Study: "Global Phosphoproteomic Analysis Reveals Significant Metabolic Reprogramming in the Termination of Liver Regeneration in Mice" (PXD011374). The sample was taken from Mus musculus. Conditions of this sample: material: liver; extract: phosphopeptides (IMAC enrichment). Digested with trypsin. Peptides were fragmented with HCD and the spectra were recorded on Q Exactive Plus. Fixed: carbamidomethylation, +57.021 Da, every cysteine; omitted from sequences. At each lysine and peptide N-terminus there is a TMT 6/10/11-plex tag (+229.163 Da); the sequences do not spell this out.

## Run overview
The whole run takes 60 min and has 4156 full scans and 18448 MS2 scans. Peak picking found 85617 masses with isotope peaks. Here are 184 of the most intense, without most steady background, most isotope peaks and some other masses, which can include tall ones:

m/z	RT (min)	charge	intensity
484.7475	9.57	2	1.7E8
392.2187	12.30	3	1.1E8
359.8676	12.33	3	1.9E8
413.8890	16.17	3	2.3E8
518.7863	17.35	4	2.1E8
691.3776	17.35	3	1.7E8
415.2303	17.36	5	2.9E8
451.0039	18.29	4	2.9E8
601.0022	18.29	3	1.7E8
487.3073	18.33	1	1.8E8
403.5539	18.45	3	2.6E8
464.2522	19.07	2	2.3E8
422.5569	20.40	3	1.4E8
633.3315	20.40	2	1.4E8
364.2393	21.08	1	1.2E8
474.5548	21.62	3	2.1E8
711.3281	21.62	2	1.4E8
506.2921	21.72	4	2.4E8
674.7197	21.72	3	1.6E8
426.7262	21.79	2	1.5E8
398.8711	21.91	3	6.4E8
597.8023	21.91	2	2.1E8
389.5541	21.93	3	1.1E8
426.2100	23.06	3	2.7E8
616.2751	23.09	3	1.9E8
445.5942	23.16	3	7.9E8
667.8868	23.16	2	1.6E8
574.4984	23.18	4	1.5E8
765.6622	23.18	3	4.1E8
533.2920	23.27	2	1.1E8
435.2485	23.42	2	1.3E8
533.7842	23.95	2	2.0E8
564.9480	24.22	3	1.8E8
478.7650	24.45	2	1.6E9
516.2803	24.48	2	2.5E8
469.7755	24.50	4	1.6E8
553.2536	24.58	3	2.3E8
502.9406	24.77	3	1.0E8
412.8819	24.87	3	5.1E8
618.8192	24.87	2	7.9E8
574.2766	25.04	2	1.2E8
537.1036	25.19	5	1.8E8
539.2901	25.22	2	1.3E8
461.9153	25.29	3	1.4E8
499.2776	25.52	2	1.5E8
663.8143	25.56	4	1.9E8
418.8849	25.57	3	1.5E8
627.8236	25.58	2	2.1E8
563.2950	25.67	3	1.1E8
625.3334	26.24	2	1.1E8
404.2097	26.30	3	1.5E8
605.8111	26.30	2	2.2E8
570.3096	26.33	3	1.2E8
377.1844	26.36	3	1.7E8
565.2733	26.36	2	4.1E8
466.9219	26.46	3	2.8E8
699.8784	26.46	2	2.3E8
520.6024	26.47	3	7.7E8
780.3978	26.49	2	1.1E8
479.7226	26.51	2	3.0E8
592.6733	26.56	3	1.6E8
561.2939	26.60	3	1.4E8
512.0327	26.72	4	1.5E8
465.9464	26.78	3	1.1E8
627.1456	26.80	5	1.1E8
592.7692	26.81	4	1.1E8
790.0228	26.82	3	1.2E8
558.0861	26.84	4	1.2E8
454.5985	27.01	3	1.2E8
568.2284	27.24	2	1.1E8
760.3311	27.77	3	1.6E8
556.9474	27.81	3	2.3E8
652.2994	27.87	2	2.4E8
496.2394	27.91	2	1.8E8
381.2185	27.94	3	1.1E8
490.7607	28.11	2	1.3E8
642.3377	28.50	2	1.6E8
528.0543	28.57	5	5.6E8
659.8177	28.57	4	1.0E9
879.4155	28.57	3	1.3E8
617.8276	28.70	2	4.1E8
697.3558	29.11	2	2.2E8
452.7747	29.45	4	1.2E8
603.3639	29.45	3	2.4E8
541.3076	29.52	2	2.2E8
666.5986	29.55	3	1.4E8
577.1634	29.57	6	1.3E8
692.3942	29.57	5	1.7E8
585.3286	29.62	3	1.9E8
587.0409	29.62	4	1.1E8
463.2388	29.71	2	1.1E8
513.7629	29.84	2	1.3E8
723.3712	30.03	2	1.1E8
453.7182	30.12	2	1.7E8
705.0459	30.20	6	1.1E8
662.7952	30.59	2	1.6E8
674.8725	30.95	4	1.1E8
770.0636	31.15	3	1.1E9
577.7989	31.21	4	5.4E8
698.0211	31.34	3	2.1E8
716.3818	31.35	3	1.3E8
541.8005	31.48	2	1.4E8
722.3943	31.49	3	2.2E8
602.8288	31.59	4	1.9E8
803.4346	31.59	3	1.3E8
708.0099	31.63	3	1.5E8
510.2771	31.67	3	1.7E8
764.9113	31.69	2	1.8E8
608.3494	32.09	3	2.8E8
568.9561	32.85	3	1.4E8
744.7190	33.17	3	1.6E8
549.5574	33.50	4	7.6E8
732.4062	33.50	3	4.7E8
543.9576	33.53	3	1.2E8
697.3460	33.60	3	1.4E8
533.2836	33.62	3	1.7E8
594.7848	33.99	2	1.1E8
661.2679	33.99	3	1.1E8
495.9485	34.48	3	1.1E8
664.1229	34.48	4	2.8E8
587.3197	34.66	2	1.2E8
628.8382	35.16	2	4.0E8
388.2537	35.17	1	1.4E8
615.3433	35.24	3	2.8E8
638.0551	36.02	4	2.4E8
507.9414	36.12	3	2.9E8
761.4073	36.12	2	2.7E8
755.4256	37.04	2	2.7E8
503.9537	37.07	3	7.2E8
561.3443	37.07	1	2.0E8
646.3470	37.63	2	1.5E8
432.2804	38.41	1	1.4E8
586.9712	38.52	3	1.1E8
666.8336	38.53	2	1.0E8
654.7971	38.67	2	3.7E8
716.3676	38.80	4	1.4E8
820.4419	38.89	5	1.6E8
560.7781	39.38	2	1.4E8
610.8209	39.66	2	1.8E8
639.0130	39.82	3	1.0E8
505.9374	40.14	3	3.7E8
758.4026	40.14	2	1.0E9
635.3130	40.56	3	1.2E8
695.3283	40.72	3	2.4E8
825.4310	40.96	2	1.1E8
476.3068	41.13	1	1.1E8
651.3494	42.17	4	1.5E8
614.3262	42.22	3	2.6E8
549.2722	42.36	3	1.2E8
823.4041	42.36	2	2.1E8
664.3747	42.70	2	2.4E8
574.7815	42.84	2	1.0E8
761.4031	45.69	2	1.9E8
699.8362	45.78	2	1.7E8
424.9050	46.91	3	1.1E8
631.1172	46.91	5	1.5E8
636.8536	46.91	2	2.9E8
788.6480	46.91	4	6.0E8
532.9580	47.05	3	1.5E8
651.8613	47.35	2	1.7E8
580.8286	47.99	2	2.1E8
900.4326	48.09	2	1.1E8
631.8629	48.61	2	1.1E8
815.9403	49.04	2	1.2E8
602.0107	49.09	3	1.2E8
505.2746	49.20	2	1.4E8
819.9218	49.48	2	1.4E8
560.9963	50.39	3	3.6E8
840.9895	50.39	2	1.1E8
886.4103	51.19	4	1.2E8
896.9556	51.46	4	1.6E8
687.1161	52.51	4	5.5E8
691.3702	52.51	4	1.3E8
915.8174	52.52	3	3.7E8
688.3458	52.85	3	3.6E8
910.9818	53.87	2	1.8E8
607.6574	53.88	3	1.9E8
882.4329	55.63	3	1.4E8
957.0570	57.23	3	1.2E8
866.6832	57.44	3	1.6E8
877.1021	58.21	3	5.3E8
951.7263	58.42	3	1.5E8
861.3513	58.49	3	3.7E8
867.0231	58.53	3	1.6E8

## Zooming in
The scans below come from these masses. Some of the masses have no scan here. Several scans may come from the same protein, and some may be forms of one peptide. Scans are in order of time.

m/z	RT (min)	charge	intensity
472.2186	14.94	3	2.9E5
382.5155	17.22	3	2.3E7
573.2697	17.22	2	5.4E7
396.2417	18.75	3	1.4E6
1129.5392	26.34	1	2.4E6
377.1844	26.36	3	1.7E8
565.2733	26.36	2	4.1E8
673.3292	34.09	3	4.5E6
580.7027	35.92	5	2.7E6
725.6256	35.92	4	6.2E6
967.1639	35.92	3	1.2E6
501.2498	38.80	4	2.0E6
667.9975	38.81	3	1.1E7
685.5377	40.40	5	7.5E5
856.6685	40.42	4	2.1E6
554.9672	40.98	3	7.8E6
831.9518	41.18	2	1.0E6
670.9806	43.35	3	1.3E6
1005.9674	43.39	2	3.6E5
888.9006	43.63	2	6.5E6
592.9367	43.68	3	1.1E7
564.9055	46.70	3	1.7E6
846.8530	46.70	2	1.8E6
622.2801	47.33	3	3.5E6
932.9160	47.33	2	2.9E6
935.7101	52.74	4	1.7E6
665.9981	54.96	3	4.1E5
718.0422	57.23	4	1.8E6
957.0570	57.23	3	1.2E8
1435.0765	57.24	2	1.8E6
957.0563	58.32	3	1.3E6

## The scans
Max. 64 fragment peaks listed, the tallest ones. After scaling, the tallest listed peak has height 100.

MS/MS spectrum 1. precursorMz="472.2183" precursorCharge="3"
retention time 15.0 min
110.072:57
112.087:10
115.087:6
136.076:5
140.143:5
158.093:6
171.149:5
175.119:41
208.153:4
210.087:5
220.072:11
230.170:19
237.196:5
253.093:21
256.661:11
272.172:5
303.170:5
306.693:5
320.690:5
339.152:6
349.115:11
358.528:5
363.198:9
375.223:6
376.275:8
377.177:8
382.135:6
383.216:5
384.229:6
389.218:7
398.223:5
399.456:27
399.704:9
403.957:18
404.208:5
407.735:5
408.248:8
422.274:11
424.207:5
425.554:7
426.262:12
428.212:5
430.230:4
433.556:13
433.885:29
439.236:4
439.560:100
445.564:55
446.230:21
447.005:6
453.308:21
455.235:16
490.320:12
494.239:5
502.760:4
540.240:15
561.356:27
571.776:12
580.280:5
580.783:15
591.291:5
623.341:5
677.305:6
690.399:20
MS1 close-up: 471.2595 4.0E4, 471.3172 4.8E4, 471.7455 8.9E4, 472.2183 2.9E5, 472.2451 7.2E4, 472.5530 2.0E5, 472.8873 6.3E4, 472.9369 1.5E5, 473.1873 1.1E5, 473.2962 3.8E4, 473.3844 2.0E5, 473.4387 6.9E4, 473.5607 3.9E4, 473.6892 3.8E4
Likeliest peptide: RGS(ph)QHYSDR, 0.99
From: Synaptotagmin-like protein 4 (Sytl4, Q9R0Q1)
Marked peaks: {"110.072": "immonium H", "112.087": "immonium R-NH3", "136.076": "immonium Y", "158.093": "y1-NH3", "175.119": "y1", "230.170": "intact tag", "256.661": "b3-H3PO4²⁺", "320.690": "b4-H3PO4²⁺", "339.152": "y5²⁺", "377.177": "y3", "389.218": "b5-H3PO4²⁺", "426.262": "b2-NH3", "439.560": "parent-H3PO4³⁺", "540.240": "y4", "571.776": "b8-H3PO4²⁺", "677.305": "y5"}

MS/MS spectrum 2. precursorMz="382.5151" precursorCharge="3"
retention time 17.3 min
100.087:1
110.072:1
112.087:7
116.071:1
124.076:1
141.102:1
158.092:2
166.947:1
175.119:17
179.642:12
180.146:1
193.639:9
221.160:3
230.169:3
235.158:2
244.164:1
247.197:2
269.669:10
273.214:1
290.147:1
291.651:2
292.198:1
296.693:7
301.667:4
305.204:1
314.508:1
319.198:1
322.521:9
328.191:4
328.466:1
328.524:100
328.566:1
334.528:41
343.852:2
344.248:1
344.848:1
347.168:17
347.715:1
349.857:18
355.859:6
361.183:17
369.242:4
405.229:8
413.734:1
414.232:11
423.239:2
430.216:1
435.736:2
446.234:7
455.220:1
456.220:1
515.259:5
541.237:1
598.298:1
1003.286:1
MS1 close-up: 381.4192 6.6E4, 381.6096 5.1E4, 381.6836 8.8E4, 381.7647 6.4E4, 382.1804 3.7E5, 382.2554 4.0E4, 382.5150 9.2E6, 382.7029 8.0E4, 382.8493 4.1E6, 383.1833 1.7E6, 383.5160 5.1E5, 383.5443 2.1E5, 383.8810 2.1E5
Likeliest peptide: RM(ox)S(ph)VGDR, 0.99
From: Tensin-1 (Tns1, E9Q0S6)
Marked peaks: {"112.087": "immonium R-NH3", "158.092": "y1-NH3", "175.119": "y1", "193.639": "b1²⁺", "230.169": "intact tag", "290.147": "y2", "301.667": "b3-H3PO4²⁺", "347.168": "y3", "349.857": "parent-H3PO4³⁺", "361.183": "parent-CH4SO³⁺", "446.234": "y4", "515.259": "y5-H3PO4"}

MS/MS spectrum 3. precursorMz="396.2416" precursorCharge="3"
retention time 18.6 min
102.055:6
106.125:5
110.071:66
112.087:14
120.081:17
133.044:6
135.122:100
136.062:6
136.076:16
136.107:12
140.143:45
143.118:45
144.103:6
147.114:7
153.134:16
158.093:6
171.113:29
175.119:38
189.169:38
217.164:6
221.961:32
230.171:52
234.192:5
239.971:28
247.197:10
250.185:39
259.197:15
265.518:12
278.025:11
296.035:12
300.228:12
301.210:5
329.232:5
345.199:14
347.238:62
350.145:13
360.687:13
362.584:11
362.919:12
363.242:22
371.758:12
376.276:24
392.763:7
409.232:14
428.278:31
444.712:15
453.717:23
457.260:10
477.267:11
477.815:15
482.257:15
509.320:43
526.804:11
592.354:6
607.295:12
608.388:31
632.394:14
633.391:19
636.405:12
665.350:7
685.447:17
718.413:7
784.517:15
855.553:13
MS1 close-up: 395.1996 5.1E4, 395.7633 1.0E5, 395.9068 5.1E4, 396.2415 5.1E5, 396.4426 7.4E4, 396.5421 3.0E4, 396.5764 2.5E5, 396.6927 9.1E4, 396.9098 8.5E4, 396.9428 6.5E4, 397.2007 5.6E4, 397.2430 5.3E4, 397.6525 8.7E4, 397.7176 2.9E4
Likeliest peptide: unidentified

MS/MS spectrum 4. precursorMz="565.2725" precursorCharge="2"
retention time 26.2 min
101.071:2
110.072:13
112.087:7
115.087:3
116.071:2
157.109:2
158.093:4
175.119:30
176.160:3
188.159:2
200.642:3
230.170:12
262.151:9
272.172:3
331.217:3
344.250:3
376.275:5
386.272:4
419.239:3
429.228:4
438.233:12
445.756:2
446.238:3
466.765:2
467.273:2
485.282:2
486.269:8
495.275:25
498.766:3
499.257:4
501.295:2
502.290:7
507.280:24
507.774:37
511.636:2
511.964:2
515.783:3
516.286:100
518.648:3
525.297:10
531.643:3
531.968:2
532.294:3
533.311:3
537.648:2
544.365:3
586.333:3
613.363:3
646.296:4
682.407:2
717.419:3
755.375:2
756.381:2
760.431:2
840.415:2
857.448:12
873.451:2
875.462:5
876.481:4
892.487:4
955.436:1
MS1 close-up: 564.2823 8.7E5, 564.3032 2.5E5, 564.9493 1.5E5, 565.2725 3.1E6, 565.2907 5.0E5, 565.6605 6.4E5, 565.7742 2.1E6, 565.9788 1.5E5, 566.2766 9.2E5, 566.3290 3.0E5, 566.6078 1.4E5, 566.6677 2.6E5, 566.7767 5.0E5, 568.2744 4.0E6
Likeliest peptide: RMS(ph)VGDR, 0.95
From: Tensin-1 (Tns1, E9Q0S6)
Marked peaks: {"112.087": "immonium R-NH3", "157.109": "y1-H2O", "158.093": "y1-NH3", "175.119": "y1", "230.170": "intact tag", "386.272": "b1", "429.228": "b6-H3PO4²⁺", "446.238": "y4", "516.286": "parent-H3PO4²⁺", "586.333": "b3-H3PO4", "646.296": "y6-H3PO4", "840.415": "b5", "857.448": "b6-H3PO4", "955.436": "b6"}

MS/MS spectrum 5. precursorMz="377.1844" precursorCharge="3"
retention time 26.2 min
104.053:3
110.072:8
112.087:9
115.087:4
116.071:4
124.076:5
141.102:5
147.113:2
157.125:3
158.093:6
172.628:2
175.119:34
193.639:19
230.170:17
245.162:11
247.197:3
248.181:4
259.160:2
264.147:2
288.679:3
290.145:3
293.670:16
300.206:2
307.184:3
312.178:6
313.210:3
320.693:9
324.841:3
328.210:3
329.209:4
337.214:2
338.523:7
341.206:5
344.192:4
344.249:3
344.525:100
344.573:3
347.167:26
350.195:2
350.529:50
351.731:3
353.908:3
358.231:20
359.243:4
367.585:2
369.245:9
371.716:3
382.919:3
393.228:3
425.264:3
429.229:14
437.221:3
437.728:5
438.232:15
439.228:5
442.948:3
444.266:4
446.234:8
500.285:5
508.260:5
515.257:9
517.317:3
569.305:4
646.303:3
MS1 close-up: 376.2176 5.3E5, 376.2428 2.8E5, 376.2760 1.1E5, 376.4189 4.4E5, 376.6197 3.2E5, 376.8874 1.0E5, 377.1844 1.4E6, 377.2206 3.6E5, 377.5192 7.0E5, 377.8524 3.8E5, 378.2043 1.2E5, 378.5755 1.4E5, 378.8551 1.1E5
Compared with scan 2, the neutral mass is about 15.99 Da lighter. Recurring here: that scan's b1²⁺, y1, y2, y3 and y4.
Likeliest peptide: RMS(ph)VGDR, 0.99
From: Tensin-1 (Tns1, E9Q0S6)
Marked peaks: {"104.053": "immonium M", "112.087": "immonium R-NH3", "158.093": "y1-NH3", "175.119": "y1", "193.639": "b1²⁺", "230.170": "intact tag", "259.160": "b2²⁺", "290.145": "y2", "293.670": "b3-H3PO4²⁺", "344.525": "parent-H3PO4³⁺", "347.167": "y3", "371.716": "b5-H3PO4²⁺", "429.229": "b6-H3PO4²⁺", "446.234": "y4", "500.285": "b2-NH3", "515.257": "y5-H3PO4", "517.317": "b2", "646.303": "y6-H3PO4"}

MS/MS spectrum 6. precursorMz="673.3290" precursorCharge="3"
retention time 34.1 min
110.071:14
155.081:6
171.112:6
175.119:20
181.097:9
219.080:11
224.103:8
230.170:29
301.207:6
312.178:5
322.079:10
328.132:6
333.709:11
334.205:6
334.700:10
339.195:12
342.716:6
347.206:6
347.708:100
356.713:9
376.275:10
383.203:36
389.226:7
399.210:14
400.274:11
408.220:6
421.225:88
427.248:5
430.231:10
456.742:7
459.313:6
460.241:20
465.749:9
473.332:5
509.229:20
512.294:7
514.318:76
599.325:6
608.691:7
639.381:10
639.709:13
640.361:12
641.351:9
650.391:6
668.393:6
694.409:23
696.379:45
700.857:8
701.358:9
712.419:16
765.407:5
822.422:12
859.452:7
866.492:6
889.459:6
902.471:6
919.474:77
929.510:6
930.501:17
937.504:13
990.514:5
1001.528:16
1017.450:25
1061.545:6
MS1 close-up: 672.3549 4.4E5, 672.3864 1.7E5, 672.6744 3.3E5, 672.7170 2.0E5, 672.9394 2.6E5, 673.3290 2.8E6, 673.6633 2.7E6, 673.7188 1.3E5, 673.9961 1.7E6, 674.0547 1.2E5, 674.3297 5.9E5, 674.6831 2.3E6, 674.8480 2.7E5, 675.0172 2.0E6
Likeliest peptide: AVNPTM(ox)AAPGS(ph)PSLSHR, 0.99
From: Tensin-1 (Tns1, E9Q0S6)
Marked peaks: {"110.071": "immonium H", "155.081": "int(PG)", "175.119": "y1", "219.080": "int(M(ox)A)", "230.170": "intact tag", "301.207": "b1", "312.178": "y2", "322.079": "int(PGS(ph))", "383.203": "y7-H3PO4²⁺", "399.210": "y3", "400.274": "b2", "460.241": "y9-H3PO4²⁺", "509.229": "y9²⁺", "512.294": "y4", "514.318": "b3", "599.325": "y5", "694.409": "b5-H2O", "696.379": "y6", "712.419": "b5", "765.407": "y7-H3PO4", "822.422": "y8-H3PO4", "859.452": "b6", "866.492": "b7-CH4SO", "919.474": "y9-H3PO4", "990.514": "y10-H3PO4", "1001.528": "b8", "1017.450": "y9", "1061.545": "y11-H3PO4"}

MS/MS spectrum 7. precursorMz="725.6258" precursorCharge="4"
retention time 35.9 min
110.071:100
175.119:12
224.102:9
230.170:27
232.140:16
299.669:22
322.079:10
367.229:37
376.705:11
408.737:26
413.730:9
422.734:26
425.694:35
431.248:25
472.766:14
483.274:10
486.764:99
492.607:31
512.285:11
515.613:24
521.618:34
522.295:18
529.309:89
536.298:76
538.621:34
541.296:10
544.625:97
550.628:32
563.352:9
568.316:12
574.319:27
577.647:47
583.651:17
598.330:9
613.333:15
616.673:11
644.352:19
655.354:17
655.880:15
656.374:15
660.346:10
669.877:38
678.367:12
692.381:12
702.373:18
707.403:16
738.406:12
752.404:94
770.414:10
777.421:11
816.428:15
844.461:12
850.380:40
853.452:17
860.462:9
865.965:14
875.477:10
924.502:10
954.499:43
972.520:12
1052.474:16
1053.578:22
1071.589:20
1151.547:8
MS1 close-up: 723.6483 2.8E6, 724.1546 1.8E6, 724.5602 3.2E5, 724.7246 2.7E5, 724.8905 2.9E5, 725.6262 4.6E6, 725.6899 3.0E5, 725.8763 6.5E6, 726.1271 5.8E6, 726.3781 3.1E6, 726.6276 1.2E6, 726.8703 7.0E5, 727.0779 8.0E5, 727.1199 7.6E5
Likeliest peptide: HPVGSHQVPGLHSSVVTTPGS(ph)PSLGR, 0.99
From: Tensin-1 (Tns1, E9Q0S6)
Marked peaks: {"110.071": "immonium H", "175.119": "y1", "230.170": "intact tag", "232.140": "y2", "299.669": "y6-H3PO4²⁺", "322.079": "int(PGS(ph))", "367.229": "b1", "376.705": "y8-H3PO4²⁺", "413.730": "b6-H2O²⁺", "422.734": "b6²⁺", "425.694": "y8²⁺", "486.764": "b7²⁺", "492.607": "b12³⁺", "512.285": "y5-NH3", "521.618": "b13³⁺", "529.309": "y5", "536.298": "b8²⁺", "550.628": "b14³⁺", "563.352": "b3", "583.651": "b15³⁺", "598.330": "y6-H3PO4", "613.333": "b10²⁺", "616.673": "b16³⁺", "655.354": "y7-H3PO4", "669.877": "b11²⁺", "707.403": "b5", "738.406": "b12²⁺", "752.404": "y8-H3PO4", "816.428": "b14-H2O²⁺", "844.461": "b6", "850.380": "y8", "853.452": "y9-H3PO4", "865.965": "b15-H2O²⁺", "924.502": "b16²⁺", "972.520": "b7", "1052.474": "y10", "1053.578": "b8-H2O", "1071.589": "b8", "1151.547": "y11"}

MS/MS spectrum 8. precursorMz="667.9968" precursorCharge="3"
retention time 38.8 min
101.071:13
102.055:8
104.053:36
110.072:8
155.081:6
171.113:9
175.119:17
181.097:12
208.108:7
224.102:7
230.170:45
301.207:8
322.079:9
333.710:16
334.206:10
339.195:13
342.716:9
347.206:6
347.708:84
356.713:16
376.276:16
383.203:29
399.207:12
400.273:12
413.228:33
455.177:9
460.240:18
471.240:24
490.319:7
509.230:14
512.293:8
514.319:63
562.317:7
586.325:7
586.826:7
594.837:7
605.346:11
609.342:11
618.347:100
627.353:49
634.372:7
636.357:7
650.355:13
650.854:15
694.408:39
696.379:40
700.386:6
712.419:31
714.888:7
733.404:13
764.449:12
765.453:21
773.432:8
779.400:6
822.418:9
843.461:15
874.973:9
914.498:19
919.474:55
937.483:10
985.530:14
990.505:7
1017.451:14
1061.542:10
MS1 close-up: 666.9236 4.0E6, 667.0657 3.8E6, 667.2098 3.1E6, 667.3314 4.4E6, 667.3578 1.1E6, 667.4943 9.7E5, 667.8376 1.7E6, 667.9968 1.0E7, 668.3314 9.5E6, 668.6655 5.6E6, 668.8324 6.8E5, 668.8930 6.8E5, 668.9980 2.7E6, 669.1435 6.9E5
Against scan 6, the neutral mass is about 16.00 Da lighter. Recurring here: scan 6's b3, b5, y1, y3, y4, y6, y9 and y9²⁺. Moved by the same mass: that scan's b6 to 843.461, b8 to 985.530.
Likeliest peptide: AVNPTMAAPGS(ph)PSLSHR, 0.99
From: Tensin-1 (Tns1, E9Q0S6)
Marked peaks: {"104.053": "immonium M", "110.072": "immonium H", "155.081": "int(PG)", "175.119": "y1", "230.170": "intact tag", "301.207": "b1", "322.079": "int(PGS(ph))", "383.203": "y7-H3PO4²⁺", "399.207": "y3", "400.273": "b2", "460.240": "y9-H3PO4²⁺", "509.230": "y9²⁺", "512.293": "y4", "514.319": "b3", "694.408": "b5-H2O", "696.379": "y6", "712.419": "b5", "822.418": "y8-H3PO4", "843.461": "b6", "914.498": "b7", "919.474": "y9-H3PO4", "985.530": "b8", "990.505": "y10-H3PO4", "1017.451": "y9", "1061.542": "y11-H3PO4"}

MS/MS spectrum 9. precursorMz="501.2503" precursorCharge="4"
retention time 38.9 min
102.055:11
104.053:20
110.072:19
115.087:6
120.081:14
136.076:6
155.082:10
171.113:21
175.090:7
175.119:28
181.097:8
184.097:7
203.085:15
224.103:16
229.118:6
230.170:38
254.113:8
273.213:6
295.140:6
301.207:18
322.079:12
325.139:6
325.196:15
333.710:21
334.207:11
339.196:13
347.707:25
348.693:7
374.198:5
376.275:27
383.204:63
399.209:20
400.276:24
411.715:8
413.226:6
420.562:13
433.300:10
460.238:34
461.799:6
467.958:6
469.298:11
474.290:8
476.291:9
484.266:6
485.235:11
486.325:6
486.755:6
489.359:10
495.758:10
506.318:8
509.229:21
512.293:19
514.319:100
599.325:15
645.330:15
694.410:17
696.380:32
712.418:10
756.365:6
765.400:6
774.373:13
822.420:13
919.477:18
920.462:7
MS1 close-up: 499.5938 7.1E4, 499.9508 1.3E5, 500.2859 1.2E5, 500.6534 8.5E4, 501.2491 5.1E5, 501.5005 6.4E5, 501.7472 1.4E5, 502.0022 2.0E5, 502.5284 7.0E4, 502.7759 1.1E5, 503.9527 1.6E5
The same neutral mass as scan 8, at another charge and at about the same time. Recurring here: that scan's b2, b3, b5, y1, y3, y4, y6 and y9²⁺.
Likeliest peptide: AVNPTMAAPGS(ph)PSLSHR, 0.99
From: Tensin-1 (Tns1, E9Q0S6)
Marked peaks: {"104.053": "immonium M", "110.072": "immonium H", "155.082": "int(PG)", "175.090": "int(MA-CO)", "175.119": "y1", "203.085": "int(MA)", "230.170": "intact tag", "273.213": "a1", "301.207": "b1", "322.079": "int(PGS(ph))", "348.693": "y6²⁺", "383.204": "y7-H3PO4²⁺", "399.209": "y3", "400.276": "b2", "411.715": "y8-H3PO4²⁺", "460.238": "y9-H3PO4²⁺", "486.325": "a3", "495.758": "y10-H3PO4²⁺", "509.229": "y9²⁺", "512.293": "y4", "514.319": "b3", "599.325": "y5", "694.410": "b5-H2O", "696.380": "y6", "712.418": "b5", "765.400": "y7-H3PO4", "822.420": "y8-H3PO4", "919.477": "y9-H3PO4"}

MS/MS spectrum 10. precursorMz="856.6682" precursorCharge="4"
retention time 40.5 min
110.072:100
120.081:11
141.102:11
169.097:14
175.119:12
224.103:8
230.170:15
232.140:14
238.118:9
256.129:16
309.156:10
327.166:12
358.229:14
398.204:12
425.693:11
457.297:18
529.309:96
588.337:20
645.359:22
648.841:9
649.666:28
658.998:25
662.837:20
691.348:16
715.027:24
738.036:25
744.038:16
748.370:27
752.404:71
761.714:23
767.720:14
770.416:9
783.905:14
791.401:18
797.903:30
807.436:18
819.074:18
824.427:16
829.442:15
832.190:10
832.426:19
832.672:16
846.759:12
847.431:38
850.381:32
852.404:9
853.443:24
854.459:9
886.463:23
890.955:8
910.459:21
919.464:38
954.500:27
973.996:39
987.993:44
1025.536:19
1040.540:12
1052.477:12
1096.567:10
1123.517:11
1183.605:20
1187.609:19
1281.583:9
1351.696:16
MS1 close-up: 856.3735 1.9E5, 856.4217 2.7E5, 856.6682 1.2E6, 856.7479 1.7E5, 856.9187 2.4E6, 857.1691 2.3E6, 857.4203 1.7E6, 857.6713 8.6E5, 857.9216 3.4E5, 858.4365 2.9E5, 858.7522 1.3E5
Likeliest peptide: QVMGPSGPGFHGNVVSGHPASAATTPGS(ph)PSLGR, 0.99
From: Tensin-1 (Tns1, E9Q0S6)
Marked peaks: {"110.072": "immonium H", "120.081": "immonium F", "141.102": "int(PA-CO)", "169.097": "int(PA)", "175.119": "y1", "230.170": "intact tag", "232.140": "y2", "238.118": "int(PAS-H2O)", "256.129": "int(PAS)", "327.166": "int(PASA)", "358.229": "b1", "398.204": "int(PASAA)", "425.693": "y8²⁺", "457.297": "b2", "529.309": "y5", "588.337": "b3", "645.359": "b4", "658.998": "b18³⁺", "662.837": "b11²⁺", "691.348": "b12²⁺", "715.027": "b20³⁺", "744.038": "b21³⁺", "748.370": "b13²⁺", "752.404": "y8-H3PO4", "767.720": "b22³⁺", "791.401": "b23³⁺", "797.903": "b14²⁺", "829.442": "b6", "847.431": "b15²⁺", "850.381": "y8", "852.404": "parent-NH3⁴⁺", "886.463": "b7", "890.955": "b16²⁺", "910.459": "b17-H2O²⁺", "919.464": "b17²⁺", "954.500": "y10-H3PO4", "987.993": "b18²⁺", "1025.536": "y11-H3PO4", "1040.540": "b9", "1052.477": "y10", "1096.567": "y12-H3PO4", "1123.517": "y11", "1183.605": "y13-H3PO4", "1187.609": "b10", "1281.583": "y13", "1351.696": "y15-H3PO4"}

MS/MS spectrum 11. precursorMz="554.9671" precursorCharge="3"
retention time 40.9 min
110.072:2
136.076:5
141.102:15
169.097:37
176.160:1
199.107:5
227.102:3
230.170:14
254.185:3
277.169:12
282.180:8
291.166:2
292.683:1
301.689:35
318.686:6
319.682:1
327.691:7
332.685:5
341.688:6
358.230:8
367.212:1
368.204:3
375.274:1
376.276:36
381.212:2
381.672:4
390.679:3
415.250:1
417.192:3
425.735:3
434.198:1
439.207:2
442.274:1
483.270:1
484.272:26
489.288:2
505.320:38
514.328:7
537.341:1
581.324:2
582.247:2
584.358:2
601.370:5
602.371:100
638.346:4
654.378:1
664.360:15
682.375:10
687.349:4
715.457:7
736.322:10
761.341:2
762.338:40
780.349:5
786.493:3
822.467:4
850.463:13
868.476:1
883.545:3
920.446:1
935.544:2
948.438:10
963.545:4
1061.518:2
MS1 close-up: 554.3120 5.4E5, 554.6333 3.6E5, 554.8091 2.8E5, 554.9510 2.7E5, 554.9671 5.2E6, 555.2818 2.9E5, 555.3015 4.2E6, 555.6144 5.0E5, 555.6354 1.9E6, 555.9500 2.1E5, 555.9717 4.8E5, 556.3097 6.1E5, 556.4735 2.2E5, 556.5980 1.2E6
Likeliest peptide: QGS(ph)PTPALPEK, 0.99
From: Tensin-1 (Tns1, E9Q0S6)
Marked peaks: {"141.102": "int(PA-CO)", "169.097": "int(PA)", "199.107": "int(PT)", "227.102": "int(PE)", "230.170": "intact tag", "282.180": "int(PAL)", "292.683": "y3-H2O²⁺", "301.689": "y3²⁺", "358.230": "b1", "376.276": "y1", "415.250": "b2", "442.274": "y6²⁺", "484.272": "b3-H3PO4", "505.320": "y2", "581.324": "b4-H3PO4", "582.247": "b3", "584.358": "y3-H2O", "602.371": "y3", "682.375": "b5-H3PO4", "715.457": "y4", "762.338": "b5-H2O", "780.349": "b5", "786.493": "y5", "850.463": "b7-H3PO4", "883.545": "y6", "920.446": "a7", "948.438": "b7", "963.545": "b8-H3PO4", "1061.518": "b8"}

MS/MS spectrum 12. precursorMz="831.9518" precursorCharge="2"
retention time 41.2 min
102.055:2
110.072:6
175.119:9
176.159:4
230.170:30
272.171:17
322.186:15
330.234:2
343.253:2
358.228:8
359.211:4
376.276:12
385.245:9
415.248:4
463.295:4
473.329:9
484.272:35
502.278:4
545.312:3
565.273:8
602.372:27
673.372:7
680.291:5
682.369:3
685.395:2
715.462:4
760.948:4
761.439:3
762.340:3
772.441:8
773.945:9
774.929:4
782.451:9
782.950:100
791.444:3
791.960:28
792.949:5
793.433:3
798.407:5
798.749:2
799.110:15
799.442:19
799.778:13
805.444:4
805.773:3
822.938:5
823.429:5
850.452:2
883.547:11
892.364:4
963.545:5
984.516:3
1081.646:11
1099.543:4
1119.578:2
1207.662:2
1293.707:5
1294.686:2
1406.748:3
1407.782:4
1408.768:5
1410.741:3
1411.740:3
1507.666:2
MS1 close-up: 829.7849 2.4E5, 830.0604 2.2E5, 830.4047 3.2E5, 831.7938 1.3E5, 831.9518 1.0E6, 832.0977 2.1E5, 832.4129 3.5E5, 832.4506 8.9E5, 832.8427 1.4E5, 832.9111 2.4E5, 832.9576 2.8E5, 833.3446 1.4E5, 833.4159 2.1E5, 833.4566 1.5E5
The same neutral mass as scan 11, in a different charge state and at about the same time. Shared peaks include scan 11's b1, b2, y1, y3, y4 and y6.
Likeliest peptide: QGS(ph)PTPALPEK, 0.90
From: Tensin-1 (Tns1, E9Q0S6)
Marked peaks: {"102.055": "immonium E", "230.170": "intact tag", "330.234": "a1", "358.228": "b1", "376.276": "y1", "415.248": "b2", "484.272": "b3-H3PO4", "602.372": "y3", "682.369": "b5-H3PO4", "715.462": "y4", "762.340": "b5-H2O", "822.938": "parent-H2O²⁺", "823.429": "parent-NH3²⁺", "883.547": "y6", "963.545": "b8-H3PO4", "1081.646": "y8"}
Probably co-isolated: ESVQVPDDQDFR [z=2] - y1 175.119, y2 322.186, b3 545.312, y4 565.273, b4 673.372, b5 772.441, b7 984.516, b8 1099.543

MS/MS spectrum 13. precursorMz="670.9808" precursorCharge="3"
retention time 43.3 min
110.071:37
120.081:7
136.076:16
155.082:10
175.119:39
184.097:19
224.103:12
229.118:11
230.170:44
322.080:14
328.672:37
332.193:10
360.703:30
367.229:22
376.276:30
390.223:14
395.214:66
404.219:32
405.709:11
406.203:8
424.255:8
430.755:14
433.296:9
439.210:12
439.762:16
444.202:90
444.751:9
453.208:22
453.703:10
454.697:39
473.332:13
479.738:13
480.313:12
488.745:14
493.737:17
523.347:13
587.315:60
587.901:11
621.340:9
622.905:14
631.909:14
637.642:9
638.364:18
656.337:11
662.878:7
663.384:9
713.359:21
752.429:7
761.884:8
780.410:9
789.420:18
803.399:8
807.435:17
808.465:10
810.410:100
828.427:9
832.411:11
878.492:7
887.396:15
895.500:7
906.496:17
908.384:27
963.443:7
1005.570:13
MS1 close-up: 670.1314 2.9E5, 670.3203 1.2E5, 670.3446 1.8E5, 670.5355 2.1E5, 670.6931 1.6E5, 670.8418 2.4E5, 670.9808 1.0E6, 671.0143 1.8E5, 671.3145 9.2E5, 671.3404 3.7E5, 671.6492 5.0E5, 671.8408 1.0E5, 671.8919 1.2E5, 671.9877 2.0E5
Likeliest peptide: HLGGS(ph)GSVVPGS(ph)PSLDR, 0.98
From: Tensin-1 (Tns1, E9Q0S6)
Marked peaks: {"110.071": "immonium H", "155.082": "int(PG)", "175.119": "y1", "229.118": "int(LD)", "230.170": "intact tag", "322.080": "int(PGS(ph))", "328.672": "y6-H3PO4²⁺", "332.193": "b5-H3PO4²⁺", "360.703": "b6-H3PO4²⁺", "367.229": "b1", "404.219": "b7-H3PO4²⁺", "405.709": "y8-H3PO4²⁺", "444.202": "b7-H2O²⁺", "453.208": "b7²⁺", "454.697": "y8²⁺", "480.313": "b2", "493.737": "b8-H2O²⁺", "587.315": "y5", "656.337": "y6-H3PO4", "663.384": "b5-H3PO4", "713.359": "y7-H3PO4", "807.435": "b7-H3PO4", "810.410": "y8-H3PO4", "887.396": "b7-H2O", "906.496": "b8-H3PO4", "908.384": "y8", "1005.570": "b9-H3PO4"}

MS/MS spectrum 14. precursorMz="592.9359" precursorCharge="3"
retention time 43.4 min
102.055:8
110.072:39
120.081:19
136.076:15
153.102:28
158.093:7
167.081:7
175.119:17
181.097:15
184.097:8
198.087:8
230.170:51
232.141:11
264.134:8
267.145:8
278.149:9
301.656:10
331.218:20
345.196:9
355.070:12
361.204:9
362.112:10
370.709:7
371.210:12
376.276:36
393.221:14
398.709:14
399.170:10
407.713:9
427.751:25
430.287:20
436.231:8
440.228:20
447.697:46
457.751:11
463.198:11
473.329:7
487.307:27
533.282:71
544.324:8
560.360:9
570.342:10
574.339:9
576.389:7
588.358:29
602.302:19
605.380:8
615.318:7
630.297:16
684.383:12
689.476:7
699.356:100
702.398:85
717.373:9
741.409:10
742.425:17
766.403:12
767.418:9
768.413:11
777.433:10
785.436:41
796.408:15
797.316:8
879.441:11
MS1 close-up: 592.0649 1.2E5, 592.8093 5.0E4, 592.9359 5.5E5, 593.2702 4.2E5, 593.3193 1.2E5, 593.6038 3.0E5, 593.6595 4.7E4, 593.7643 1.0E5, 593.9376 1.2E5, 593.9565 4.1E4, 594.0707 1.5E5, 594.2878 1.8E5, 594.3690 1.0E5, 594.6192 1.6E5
Likeliest peptide: TVGTNT(ph)PPS(ph)PGFGR, 0.99
From: Tensin-1 (Tns1, E9Q0S6)
Marked peaks: {"120.081": "immonium F", "158.093": "y1-NH3", "175.119": "y1", "230.170": "intact tag", "232.141": "y2", "267.145": "y5²⁺", "301.656": "y6-H3PO4²⁺", "331.218": "b1", "362.112": "int(PPS(ph))", "398.709": "y8-H3PO4²⁺", "399.170": "y7²⁺", "430.287": "b2", "436.231": "y4", "447.697": "y8²⁺", "487.307": "b3", "533.282": "y5", "560.360": "a4", "570.342": "b4-H2O", "588.358": "b4", "602.302": "y6-H3PO4", "684.383": "b5-H2O", "699.356": "y7-H3PO4", "702.398": "b5", "785.436": "b6-H3PO4", "796.408": "y8-H3PO4"}

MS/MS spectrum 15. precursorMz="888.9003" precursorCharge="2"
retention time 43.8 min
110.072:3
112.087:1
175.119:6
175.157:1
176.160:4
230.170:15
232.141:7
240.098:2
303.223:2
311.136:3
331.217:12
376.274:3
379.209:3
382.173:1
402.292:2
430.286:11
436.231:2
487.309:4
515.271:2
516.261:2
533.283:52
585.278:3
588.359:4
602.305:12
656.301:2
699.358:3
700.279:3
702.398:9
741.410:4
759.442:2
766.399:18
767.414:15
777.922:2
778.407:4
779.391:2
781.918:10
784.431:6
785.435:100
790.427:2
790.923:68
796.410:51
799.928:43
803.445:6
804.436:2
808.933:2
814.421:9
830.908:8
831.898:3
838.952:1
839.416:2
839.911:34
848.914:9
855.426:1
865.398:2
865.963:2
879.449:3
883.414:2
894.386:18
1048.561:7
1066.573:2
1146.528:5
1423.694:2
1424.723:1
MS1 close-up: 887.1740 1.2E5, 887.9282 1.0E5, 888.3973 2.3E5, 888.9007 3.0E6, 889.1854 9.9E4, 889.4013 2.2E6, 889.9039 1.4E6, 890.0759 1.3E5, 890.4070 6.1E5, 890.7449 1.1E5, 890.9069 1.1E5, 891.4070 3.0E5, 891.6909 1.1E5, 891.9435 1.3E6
Same neutral mass as scan 14, in a different charge state and at about the same time. Shared peaks include that scan's b2, b3, b4, b5, y1, y2, y4 and y5.
Likeliest peptide: TVGTNT(ph)PPS(ph)PGFGR, 0.99
From: Tensin-1 (Tns1, E9Q0S6)
Marked peaks: {"112.087": "immonium R-NH3", "175.119": "y1", "230.170": "intact tag", "232.141": "y2", "303.223": "a1", "331.217": "b1", "379.209": "y3", "402.292": "a2", "430.286": "b2", "436.231": "y4", "487.309": "b3", "516.261": "y5-NH3", "533.283": "y5", "588.359": "b4", "602.305": "y6-H3PO4", "699.358": "y7-H3PO4", "700.279": "y6", "702.398": "b5", "785.435": "b6-H3PO4", "796.410": "y8-H3PO4", "839.911": "parent-H3PO4²⁺", "865.398": "b6-H2O", "883.414": "b6", "894.386": "y8", "1146.528": "b9-H3PO4"}

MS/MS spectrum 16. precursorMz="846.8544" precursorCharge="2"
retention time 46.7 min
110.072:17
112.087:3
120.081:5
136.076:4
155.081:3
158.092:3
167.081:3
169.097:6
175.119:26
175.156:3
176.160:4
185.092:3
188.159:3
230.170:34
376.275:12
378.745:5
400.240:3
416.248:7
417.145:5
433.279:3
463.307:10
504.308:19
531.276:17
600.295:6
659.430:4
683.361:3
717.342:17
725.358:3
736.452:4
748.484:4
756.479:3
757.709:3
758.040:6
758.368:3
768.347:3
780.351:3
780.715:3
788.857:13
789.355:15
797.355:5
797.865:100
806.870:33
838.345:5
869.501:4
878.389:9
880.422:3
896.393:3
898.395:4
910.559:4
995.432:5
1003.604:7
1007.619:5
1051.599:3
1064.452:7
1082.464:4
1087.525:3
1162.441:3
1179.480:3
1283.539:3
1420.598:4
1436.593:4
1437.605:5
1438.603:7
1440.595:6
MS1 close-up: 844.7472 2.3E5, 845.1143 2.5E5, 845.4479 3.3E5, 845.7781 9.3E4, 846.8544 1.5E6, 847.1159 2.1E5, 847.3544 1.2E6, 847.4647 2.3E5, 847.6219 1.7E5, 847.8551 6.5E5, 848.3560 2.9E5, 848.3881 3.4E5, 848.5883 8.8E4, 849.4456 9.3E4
Likeliest peptide: WDS(ph)YDNFSGHR, 0.99
From: Tensin-1 (Tns1, E9Q0S6)
Marked peaks: {"110.072": "immonium H", "112.087": "immonium R-NH3", "120.081": "immonium F", "136.076": "immonium Y", "158.092": "y1-NH3", "175.119": "y1", "230.170": "intact tag", "416.248": "b1", "531.276": "b2", "600.295": "b3-H3PO4", "717.342": "y6", "797.865": "parent-H3PO4²⁺", "838.345": "parent-NH3²⁺", "878.389": "b5-H3PO4", "995.432": "y8", "1064.452": "y9-H3PO4", "1162.441": "y9", "1179.480": "y10-H3PO4"}

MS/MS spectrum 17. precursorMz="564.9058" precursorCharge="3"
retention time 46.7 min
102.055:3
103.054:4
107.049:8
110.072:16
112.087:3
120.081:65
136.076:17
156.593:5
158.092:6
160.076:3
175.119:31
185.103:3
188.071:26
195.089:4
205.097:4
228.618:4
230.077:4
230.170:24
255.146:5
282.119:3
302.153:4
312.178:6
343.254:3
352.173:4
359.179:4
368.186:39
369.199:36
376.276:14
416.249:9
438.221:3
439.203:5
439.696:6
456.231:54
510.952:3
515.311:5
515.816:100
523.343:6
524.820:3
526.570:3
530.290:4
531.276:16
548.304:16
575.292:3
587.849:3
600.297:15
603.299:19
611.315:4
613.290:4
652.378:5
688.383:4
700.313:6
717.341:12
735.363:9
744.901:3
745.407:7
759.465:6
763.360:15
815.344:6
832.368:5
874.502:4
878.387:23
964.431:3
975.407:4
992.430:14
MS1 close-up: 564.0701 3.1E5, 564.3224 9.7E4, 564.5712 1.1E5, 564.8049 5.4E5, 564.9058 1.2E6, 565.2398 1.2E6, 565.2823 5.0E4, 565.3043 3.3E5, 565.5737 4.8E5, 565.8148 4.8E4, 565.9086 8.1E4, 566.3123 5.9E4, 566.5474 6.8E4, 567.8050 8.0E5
The same neutral mass as scan 16, in a different charge state and at about the same time. Shared peaks include that scan's b1, b2, y1 and y6.
Likeliest peptide: WDS(ph)YDNFSGHR, 0.99
From: Tensin-1 (Tns1, E9Q0S6)
Marked peaks: {"110.072": "immonium H", "112.087": "immonium R-NH3", "120.081": "immonium F", "136.076": "immonium Y", "156.593": "y2²⁺", "158.092": "y1-NH3", "175.119": "y1", "185.103": "y3²⁺", "195.089": "int(GH)", "228.618": "y4²⁺", "230.077": "int(DN)", "230.170": "intact tag", "282.119": "int(SGH)", "302.153": "y5²⁺", "312.178": "y2", "352.173": "y3-NH3", "359.179": "y6²⁺", "369.199": "y3", "416.249": "b1", "438.221": "y4-H2O", "439.203": "y4-NH3", "456.231": "y4", "531.276": "b2", "600.297": "b3-H3PO4", "603.299": "y5", "700.313": "y6-NH3", "717.341": "y6", "763.360": "b4-H3PO4", "815.344": "y7-NH3", "832.368": "y7", "878.387": "b5-H3PO4", "992.430": "b6-H3PO4"}

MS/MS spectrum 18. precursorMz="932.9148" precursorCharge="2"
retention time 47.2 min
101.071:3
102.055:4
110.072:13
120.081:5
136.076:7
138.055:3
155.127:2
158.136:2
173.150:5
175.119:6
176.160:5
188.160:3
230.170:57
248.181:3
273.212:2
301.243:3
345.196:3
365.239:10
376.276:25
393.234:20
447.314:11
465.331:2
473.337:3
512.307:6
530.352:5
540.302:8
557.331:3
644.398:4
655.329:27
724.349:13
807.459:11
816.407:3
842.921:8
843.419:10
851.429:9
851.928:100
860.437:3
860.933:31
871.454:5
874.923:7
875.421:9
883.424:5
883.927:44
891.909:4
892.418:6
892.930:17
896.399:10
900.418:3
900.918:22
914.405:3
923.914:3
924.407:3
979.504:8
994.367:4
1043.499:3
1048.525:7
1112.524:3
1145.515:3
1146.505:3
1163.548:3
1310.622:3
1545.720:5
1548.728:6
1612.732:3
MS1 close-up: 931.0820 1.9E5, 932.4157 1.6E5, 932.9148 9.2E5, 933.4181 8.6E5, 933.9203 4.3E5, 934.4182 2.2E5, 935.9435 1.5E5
Likeliest peptide: YFDS(ph)GDYNM(ox)AK, 0.99
From: Alpha-endosulfine (Ensa, P60840) (or a close relative)
Marked peaks: {"120.081": "immonium F", "136.076": "immonium Y", "230.170": "intact tag", "365.239": "a1", "376.276": "y1", "393.234": "b1", "447.314": "y2", "512.307": "a2", "530.352": "y3-CH4SO", "540.302": "b2", "655.329": "b3", "724.349": "b4-H3PO4", "807.459": "y5-CH4SO", "871.454": "y5", "883.927": "parent-H3PO4²⁺", "896.399": "b6-H3PO4", "900.918": "parent-CH4SO²⁺", "923.914": "parent-H2O²⁺", "924.407": "parent-NH3²⁺", "979.504": "y7-CH4SO", "994.367": "b6", "1043.499": "y7", "1112.524": "y8-H3PO4", "1146.505": "y8-CH4SO"}

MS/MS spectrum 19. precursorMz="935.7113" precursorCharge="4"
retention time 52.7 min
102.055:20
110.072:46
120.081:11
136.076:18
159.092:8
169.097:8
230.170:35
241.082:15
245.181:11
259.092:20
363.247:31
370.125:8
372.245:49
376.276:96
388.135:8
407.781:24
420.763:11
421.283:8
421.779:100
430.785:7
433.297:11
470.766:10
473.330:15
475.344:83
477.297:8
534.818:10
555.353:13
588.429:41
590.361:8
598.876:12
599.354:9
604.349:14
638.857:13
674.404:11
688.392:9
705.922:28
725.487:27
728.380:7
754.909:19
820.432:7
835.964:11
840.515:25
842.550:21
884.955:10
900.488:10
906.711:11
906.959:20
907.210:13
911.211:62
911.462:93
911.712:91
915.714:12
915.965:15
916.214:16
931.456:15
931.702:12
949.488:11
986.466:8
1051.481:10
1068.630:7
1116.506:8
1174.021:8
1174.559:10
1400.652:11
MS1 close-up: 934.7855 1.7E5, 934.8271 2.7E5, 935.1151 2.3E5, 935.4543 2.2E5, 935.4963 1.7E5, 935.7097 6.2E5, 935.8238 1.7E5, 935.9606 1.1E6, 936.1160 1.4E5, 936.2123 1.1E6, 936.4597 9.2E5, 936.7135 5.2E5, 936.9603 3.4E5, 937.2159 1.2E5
Likeliest peptide: S(ph)KSVPGLSVDMEEEEEEEEDIDHLVK, 0.55; or SKS(ph)VPGLSVDMEEEEEEEEDIDHLVK, 0.45
The peaks do not settle the modification site.
From: Synaptotagmin-like protein 4 (Sytl4, Q9R0Q1)
Marked peaks for the leading candidate: {"102.055": "immonium E", "110.072": "immonium H", "230.170": "intact tag", "241.082": "int(EE-H2O)", "259.092": "int(EE)", "363.247": "y4²⁺", "370.125": "int(EEE-H2O)", "372.245": "b3-H3PO4²⁺", "376.276": "y1", "388.135": "int(EEE)", "420.763": "y5²⁺", "421.779": "b4-H3PO4²⁺", "470.766": "b4²⁺", "475.344": "y2", "477.297": "y6²⁺", "534.818": "y7²⁺", "555.353": "b7-H3PO4²⁺", "588.429": "y3", "598.876": "b8-H3PO4²⁺", "604.349": "b7²⁺", "638.857": "b8-H2O²⁺", "688.392": "b9-H2O²⁺", "705.922": "b10-H3PO4²⁺", "725.487": "y4", "728.380": "y10²⁺", "754.909": "b10²⁺", "820.432": "b11²⁺", "835.964": "b12-H3PO4²⁺", "840.515": "y5", "842.550": "b4-H3PO4", "884.955": "b12²⁺", "900.488": "b13-H3PO4²⁺", "911.211": "parent-H3PO4⁴⁺", "911.462": "parent-H3PO4⁴⁺+i", "911.712": "parent-H3PO4⁴⁺+2i", "931.456": "parent-NH3⁴⁺", "931.702": "parent-NH3⁴⁺+i", "986.466": "y14²⁺", "1051.481": "b23³⁺", "1068.630": "y7", "1116.506": "y16²⁺", "1174.021": "y17²⁺", "1400.652": "y22²⁺"}

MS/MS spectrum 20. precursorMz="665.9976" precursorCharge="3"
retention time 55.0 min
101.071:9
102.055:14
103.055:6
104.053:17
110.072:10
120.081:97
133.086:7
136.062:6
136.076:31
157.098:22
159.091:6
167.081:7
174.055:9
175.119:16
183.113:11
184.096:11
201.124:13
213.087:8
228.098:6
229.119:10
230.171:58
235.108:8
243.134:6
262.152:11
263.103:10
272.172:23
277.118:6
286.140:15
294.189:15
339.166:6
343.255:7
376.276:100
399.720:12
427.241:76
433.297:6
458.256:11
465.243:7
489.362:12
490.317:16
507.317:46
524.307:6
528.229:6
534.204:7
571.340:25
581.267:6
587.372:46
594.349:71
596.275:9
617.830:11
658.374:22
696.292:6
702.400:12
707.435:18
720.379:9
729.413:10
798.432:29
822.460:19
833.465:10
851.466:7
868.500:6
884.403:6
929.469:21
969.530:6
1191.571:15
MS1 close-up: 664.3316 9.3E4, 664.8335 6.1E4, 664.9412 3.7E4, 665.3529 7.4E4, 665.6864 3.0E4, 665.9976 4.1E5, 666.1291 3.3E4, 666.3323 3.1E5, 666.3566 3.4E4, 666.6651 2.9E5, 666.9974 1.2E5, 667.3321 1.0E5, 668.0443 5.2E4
Likeliest peptide: NNLSAS(ph)MFDLSMK, 0.99
From: Rab11 family-interacting protein 5 (Rab11fip5, Q8R361)
Marked peaks: {"104.053": "immonium M", "120.081": "immonium F", "183.113": "int(LS-H2O)", "201.124": "int(LS)", "229.119": "int(DL)", "230.171": "intact tag", "235.108": "int(FD-CO)", "263.103": "int(FD)", "376.276": "y1", "458.256": "b2", "507.317": "y2", "571.340": "b3", "594.349": "y3", "658.374": "b4", "707.435": "y4", "729.413": "b5", "798.432": "b6-H3PO4", "822.460": "y5", "929.469": "b7-H3PO4", "969.530": "y6", "1191.571": "b9-H3PO4"}

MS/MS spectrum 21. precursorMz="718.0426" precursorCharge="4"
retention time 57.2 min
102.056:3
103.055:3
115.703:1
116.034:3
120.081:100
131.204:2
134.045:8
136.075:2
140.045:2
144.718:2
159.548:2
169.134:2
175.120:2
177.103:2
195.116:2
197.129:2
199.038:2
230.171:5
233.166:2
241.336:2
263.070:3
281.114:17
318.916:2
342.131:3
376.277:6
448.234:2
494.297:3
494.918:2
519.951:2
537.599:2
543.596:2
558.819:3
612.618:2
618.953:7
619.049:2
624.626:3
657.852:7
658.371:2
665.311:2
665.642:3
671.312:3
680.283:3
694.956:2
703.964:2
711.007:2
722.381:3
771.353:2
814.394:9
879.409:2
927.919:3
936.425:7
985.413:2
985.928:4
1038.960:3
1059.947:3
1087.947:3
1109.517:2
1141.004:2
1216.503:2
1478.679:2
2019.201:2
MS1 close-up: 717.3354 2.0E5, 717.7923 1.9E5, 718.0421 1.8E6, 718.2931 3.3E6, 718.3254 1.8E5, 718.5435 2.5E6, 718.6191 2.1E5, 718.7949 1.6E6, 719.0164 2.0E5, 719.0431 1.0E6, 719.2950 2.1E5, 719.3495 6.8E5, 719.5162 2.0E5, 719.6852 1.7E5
Likeliest peptide: AEAKEES(ph)EES(ph)DEDM(ox)GFGLFD, 0.90
From: Large ribosomal subunit protein uL10 (Rplp0, P14869)
Marked peaks: {"102.056": "immonium E", "116.034": "y1-H2O", "120.081": "immonium F", "134.045": "y1", "230.171": "intact tag", "263.070": "int(DM(ox))", "281.114": "y2", "494.297": "b5²⁺", "558.819": "b6²⁺", "657.852": "b8-H3PO4²⁺", "722.381": "b9-H3PO4²⁺", "771.353": "b9²⁺", "985.413": "b13-H3PO4²⁺"}

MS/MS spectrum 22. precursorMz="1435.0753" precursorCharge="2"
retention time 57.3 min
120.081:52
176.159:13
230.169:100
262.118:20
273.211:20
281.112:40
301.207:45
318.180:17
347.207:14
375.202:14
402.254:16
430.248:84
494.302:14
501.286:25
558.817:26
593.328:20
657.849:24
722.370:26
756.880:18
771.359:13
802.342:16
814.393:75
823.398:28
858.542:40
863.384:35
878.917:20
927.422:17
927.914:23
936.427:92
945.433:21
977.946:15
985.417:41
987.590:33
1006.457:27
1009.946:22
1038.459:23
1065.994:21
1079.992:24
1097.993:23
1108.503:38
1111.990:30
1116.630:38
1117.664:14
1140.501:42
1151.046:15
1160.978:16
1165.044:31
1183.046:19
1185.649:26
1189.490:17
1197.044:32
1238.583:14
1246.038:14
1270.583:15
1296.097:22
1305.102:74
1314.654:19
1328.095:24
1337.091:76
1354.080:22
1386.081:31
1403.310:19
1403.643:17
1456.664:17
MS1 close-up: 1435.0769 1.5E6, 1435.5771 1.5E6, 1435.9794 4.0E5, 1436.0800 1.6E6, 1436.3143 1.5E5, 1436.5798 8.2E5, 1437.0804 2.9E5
Likeliest peptide: AEAKEES(ph)EES(ph)DEDM(ox)GFGLFD, 0.99
From: Large ribosomal subunit protein uL10 (Rplp0, P14869)
Marked peaks: {"120.081": "immonium F", "230.169": "intact tag", "262.118": "int(GFG)", "273.211": "a1", "281.112": "y2", "301.207": "b1", "318.180": "int(FGL)", "375.202": "int(GFGL)", "402.254": "a2", "430.248": "b2", "501.286": "b3", "802.342": "y7", "858.542": "b4", "863.384": "b11-H3PO4²⁺", "985.417": "b13-H3PO4²⁺", "987.590": "b5", "1116.630": "b6", "1160.978": "b16-H3PO4²⁺", "1185.649": "b7-H3PO4", "1189.490": "b17-H3PO4²⁺", "1246.038": "b18-H3PO4²⁺", "1386.081": "parent-H3PO4²⁺"}

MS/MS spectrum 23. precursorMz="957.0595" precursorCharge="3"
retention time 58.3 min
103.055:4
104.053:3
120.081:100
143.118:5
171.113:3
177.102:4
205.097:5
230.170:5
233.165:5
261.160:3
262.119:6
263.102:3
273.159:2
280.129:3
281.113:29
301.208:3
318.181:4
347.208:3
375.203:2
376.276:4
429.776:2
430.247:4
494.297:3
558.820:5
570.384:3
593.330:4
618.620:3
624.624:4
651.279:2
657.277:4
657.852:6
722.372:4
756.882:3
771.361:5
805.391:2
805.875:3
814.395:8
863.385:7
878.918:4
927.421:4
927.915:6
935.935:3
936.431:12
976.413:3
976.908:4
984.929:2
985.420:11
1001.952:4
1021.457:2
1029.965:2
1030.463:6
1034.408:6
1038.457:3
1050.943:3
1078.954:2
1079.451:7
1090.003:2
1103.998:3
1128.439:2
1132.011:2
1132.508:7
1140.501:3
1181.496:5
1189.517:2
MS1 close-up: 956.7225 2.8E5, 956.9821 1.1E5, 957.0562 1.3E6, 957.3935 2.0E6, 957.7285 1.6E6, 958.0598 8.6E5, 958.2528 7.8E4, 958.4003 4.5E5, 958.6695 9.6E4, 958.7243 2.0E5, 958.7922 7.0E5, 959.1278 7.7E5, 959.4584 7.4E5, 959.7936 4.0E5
The same neutral mass as scan 21, at another charge. Recurring here: scan 21's b5²⁺, b6²⁺, b9²⁺ and y2.
Likeliest peptide: AEAKEES(ph)EES(ph)DEDM(ox)GFGLFD, 0.90
From: Large ribosomal subunit protein uL10 (Rplp0, P14869)
Marked peaks: {"104.053": "immonium M", "120.081": "immonium F", "143.118": "int(GL-CO)", "171.113": "int(GL)", "177.102": "int(GF-CO)", "205.097": "int(GF)", "230.170": "intact tag", "233.165": "int(LF-CO)", "261.160": "int(LF)", "262.119": "int(GFG)", "263.102": "y2-H2O", "281.113": "y2", "301.208": "b1", "318.181": "int(FGL)", "375.203": "int(GFGL)", "429.776": "b4²⁺", "430.247": "b2", "494.297": "b5²⁺", "558.820": "b6²⁺", "593.330": "b7-H3PO4²⁺", "657.852": "b8-H3PO4²⁺", "722.372": "b9-H3PO4²⁺", "771.361": "b9²⁺", "805.875": "b10-H3PO4²⁺", "863.385": "b11-H3PO4²⁺", "927.915": "b12-H3PO4²⁺", "985.420": "b13-H3PO4²⁺", "1034.408": "b13²⁺"}

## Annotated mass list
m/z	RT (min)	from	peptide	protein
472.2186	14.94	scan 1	RGS(ph)QHYSDR	Sytl4
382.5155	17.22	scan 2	RM(ox)S(ph)VGDR	Tns1
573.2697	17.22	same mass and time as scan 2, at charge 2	RM(ox)S(ph)VGDR	Tns1
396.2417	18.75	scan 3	unknown	-
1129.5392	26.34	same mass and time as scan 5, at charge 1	RMS(ph)VGDR	Tns1
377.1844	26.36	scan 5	RMS(ph)VGDR	Tns1
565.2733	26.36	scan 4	RMS(ph)VGDR	Tns1
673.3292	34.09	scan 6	AVNPTM(ox)AAPGS(ph)PSLSHR	Tns1
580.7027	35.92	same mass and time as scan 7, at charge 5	HPVGSHQVPGLHSSVVTTPGS(ph)PSLGR	Tns1
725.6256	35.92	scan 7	HPVGSHQVPGLHSSVVTTPGS(ph)PSLGR	Tns1
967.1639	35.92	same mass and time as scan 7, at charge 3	HPVGSHQVPGLHSSVVTTPGS(ph)PSLGR	Tns1
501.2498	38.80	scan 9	AVNPTMAAPGS(ph)PSLSHR	Tns1
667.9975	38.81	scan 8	AVNPTMAAPGS(ph)PSLSHR	Tns1
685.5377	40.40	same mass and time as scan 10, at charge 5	QVMGPSGPGFHGNVVSGHPASAATTPGS(ph)PSLGR	Tns1
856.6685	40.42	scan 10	QVMGPSGPGFHGNVVSGHPASAATTPGS(ph)PSLGR	Tns1
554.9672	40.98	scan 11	QGS(ph)PTPALPEK	Tns1
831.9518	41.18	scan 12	QGS(ph)PTPALPEK	Tns1
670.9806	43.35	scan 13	HLGGS(ph)GSVVPGS(ph)PSLDR	Tns1
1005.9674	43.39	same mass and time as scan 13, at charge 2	HLGGS(ph)GSVVPGS(ph)PSLDR	Tns1
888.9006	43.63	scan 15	TVGTNT(ph)PPS(ph)PGFGR	Tns1
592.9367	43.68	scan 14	TVGTNT(ph)PPS(ph)PGFGR	Tns1
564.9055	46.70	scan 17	WDS(ph)YDNFSGHR	Tns1
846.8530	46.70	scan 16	WDS(ph)YDNFSGHR	Tns1
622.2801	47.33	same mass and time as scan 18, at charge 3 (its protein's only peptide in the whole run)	YFDS(ph)GDYNM(ox)AK	Ensa (or a close relative) (rests on one peptide)
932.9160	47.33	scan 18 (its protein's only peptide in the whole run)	YFDS(ph)GDYNM(ox)AK	Ensa (or a close relative) (rests on one peptide)
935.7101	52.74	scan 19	S(ph)KSVPGLSVDMEEEEEEEEDIDHLVK (site uncertain)	Sytl4
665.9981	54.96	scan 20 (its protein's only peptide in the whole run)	NNLSAS(ph)MFDLSMK	Rab11fip5 (rests on one peptide)
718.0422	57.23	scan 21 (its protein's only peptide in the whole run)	AEAKEES(ph)EES(ph)DEDM(ox)GFGLFD	Rplp0 (rests on one peptide)
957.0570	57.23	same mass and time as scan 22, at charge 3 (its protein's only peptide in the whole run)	AEAKEES(ph)EES(ph)DEDM(ox)GFGLFD	Rplp0 (rests on one peptide)
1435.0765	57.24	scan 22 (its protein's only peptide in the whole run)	AEAKEES(ph)EES(ph)DEDM(ox)GFGLFD	Rplp0 (rests on one peptide)
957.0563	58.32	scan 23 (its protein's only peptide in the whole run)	AEAKEES(ph)EES(ph)DEDM(ox)GFGLFD	Rplp0 (rests on one peptide)

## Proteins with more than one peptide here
- Scans 1 and 19: 2 peptides of Synaptotagmin-like protein 4 (Sytl4, Q9R0Q1). These scans cover residues 53-61 and 295-320 of its 673 residues.
- Scans 2, 4, 5, 6, 7, 8, 9, 10, 11, 12, 13, 14, 15, 16 and 17: 8 peptides of Tensin-1 (Tns1, E9Q0S6). These scans cover residues 507-517, 1338-1351, 1353-1428, 1457-1473, 1533-1543 and 1545-1551 of its 1888 residues.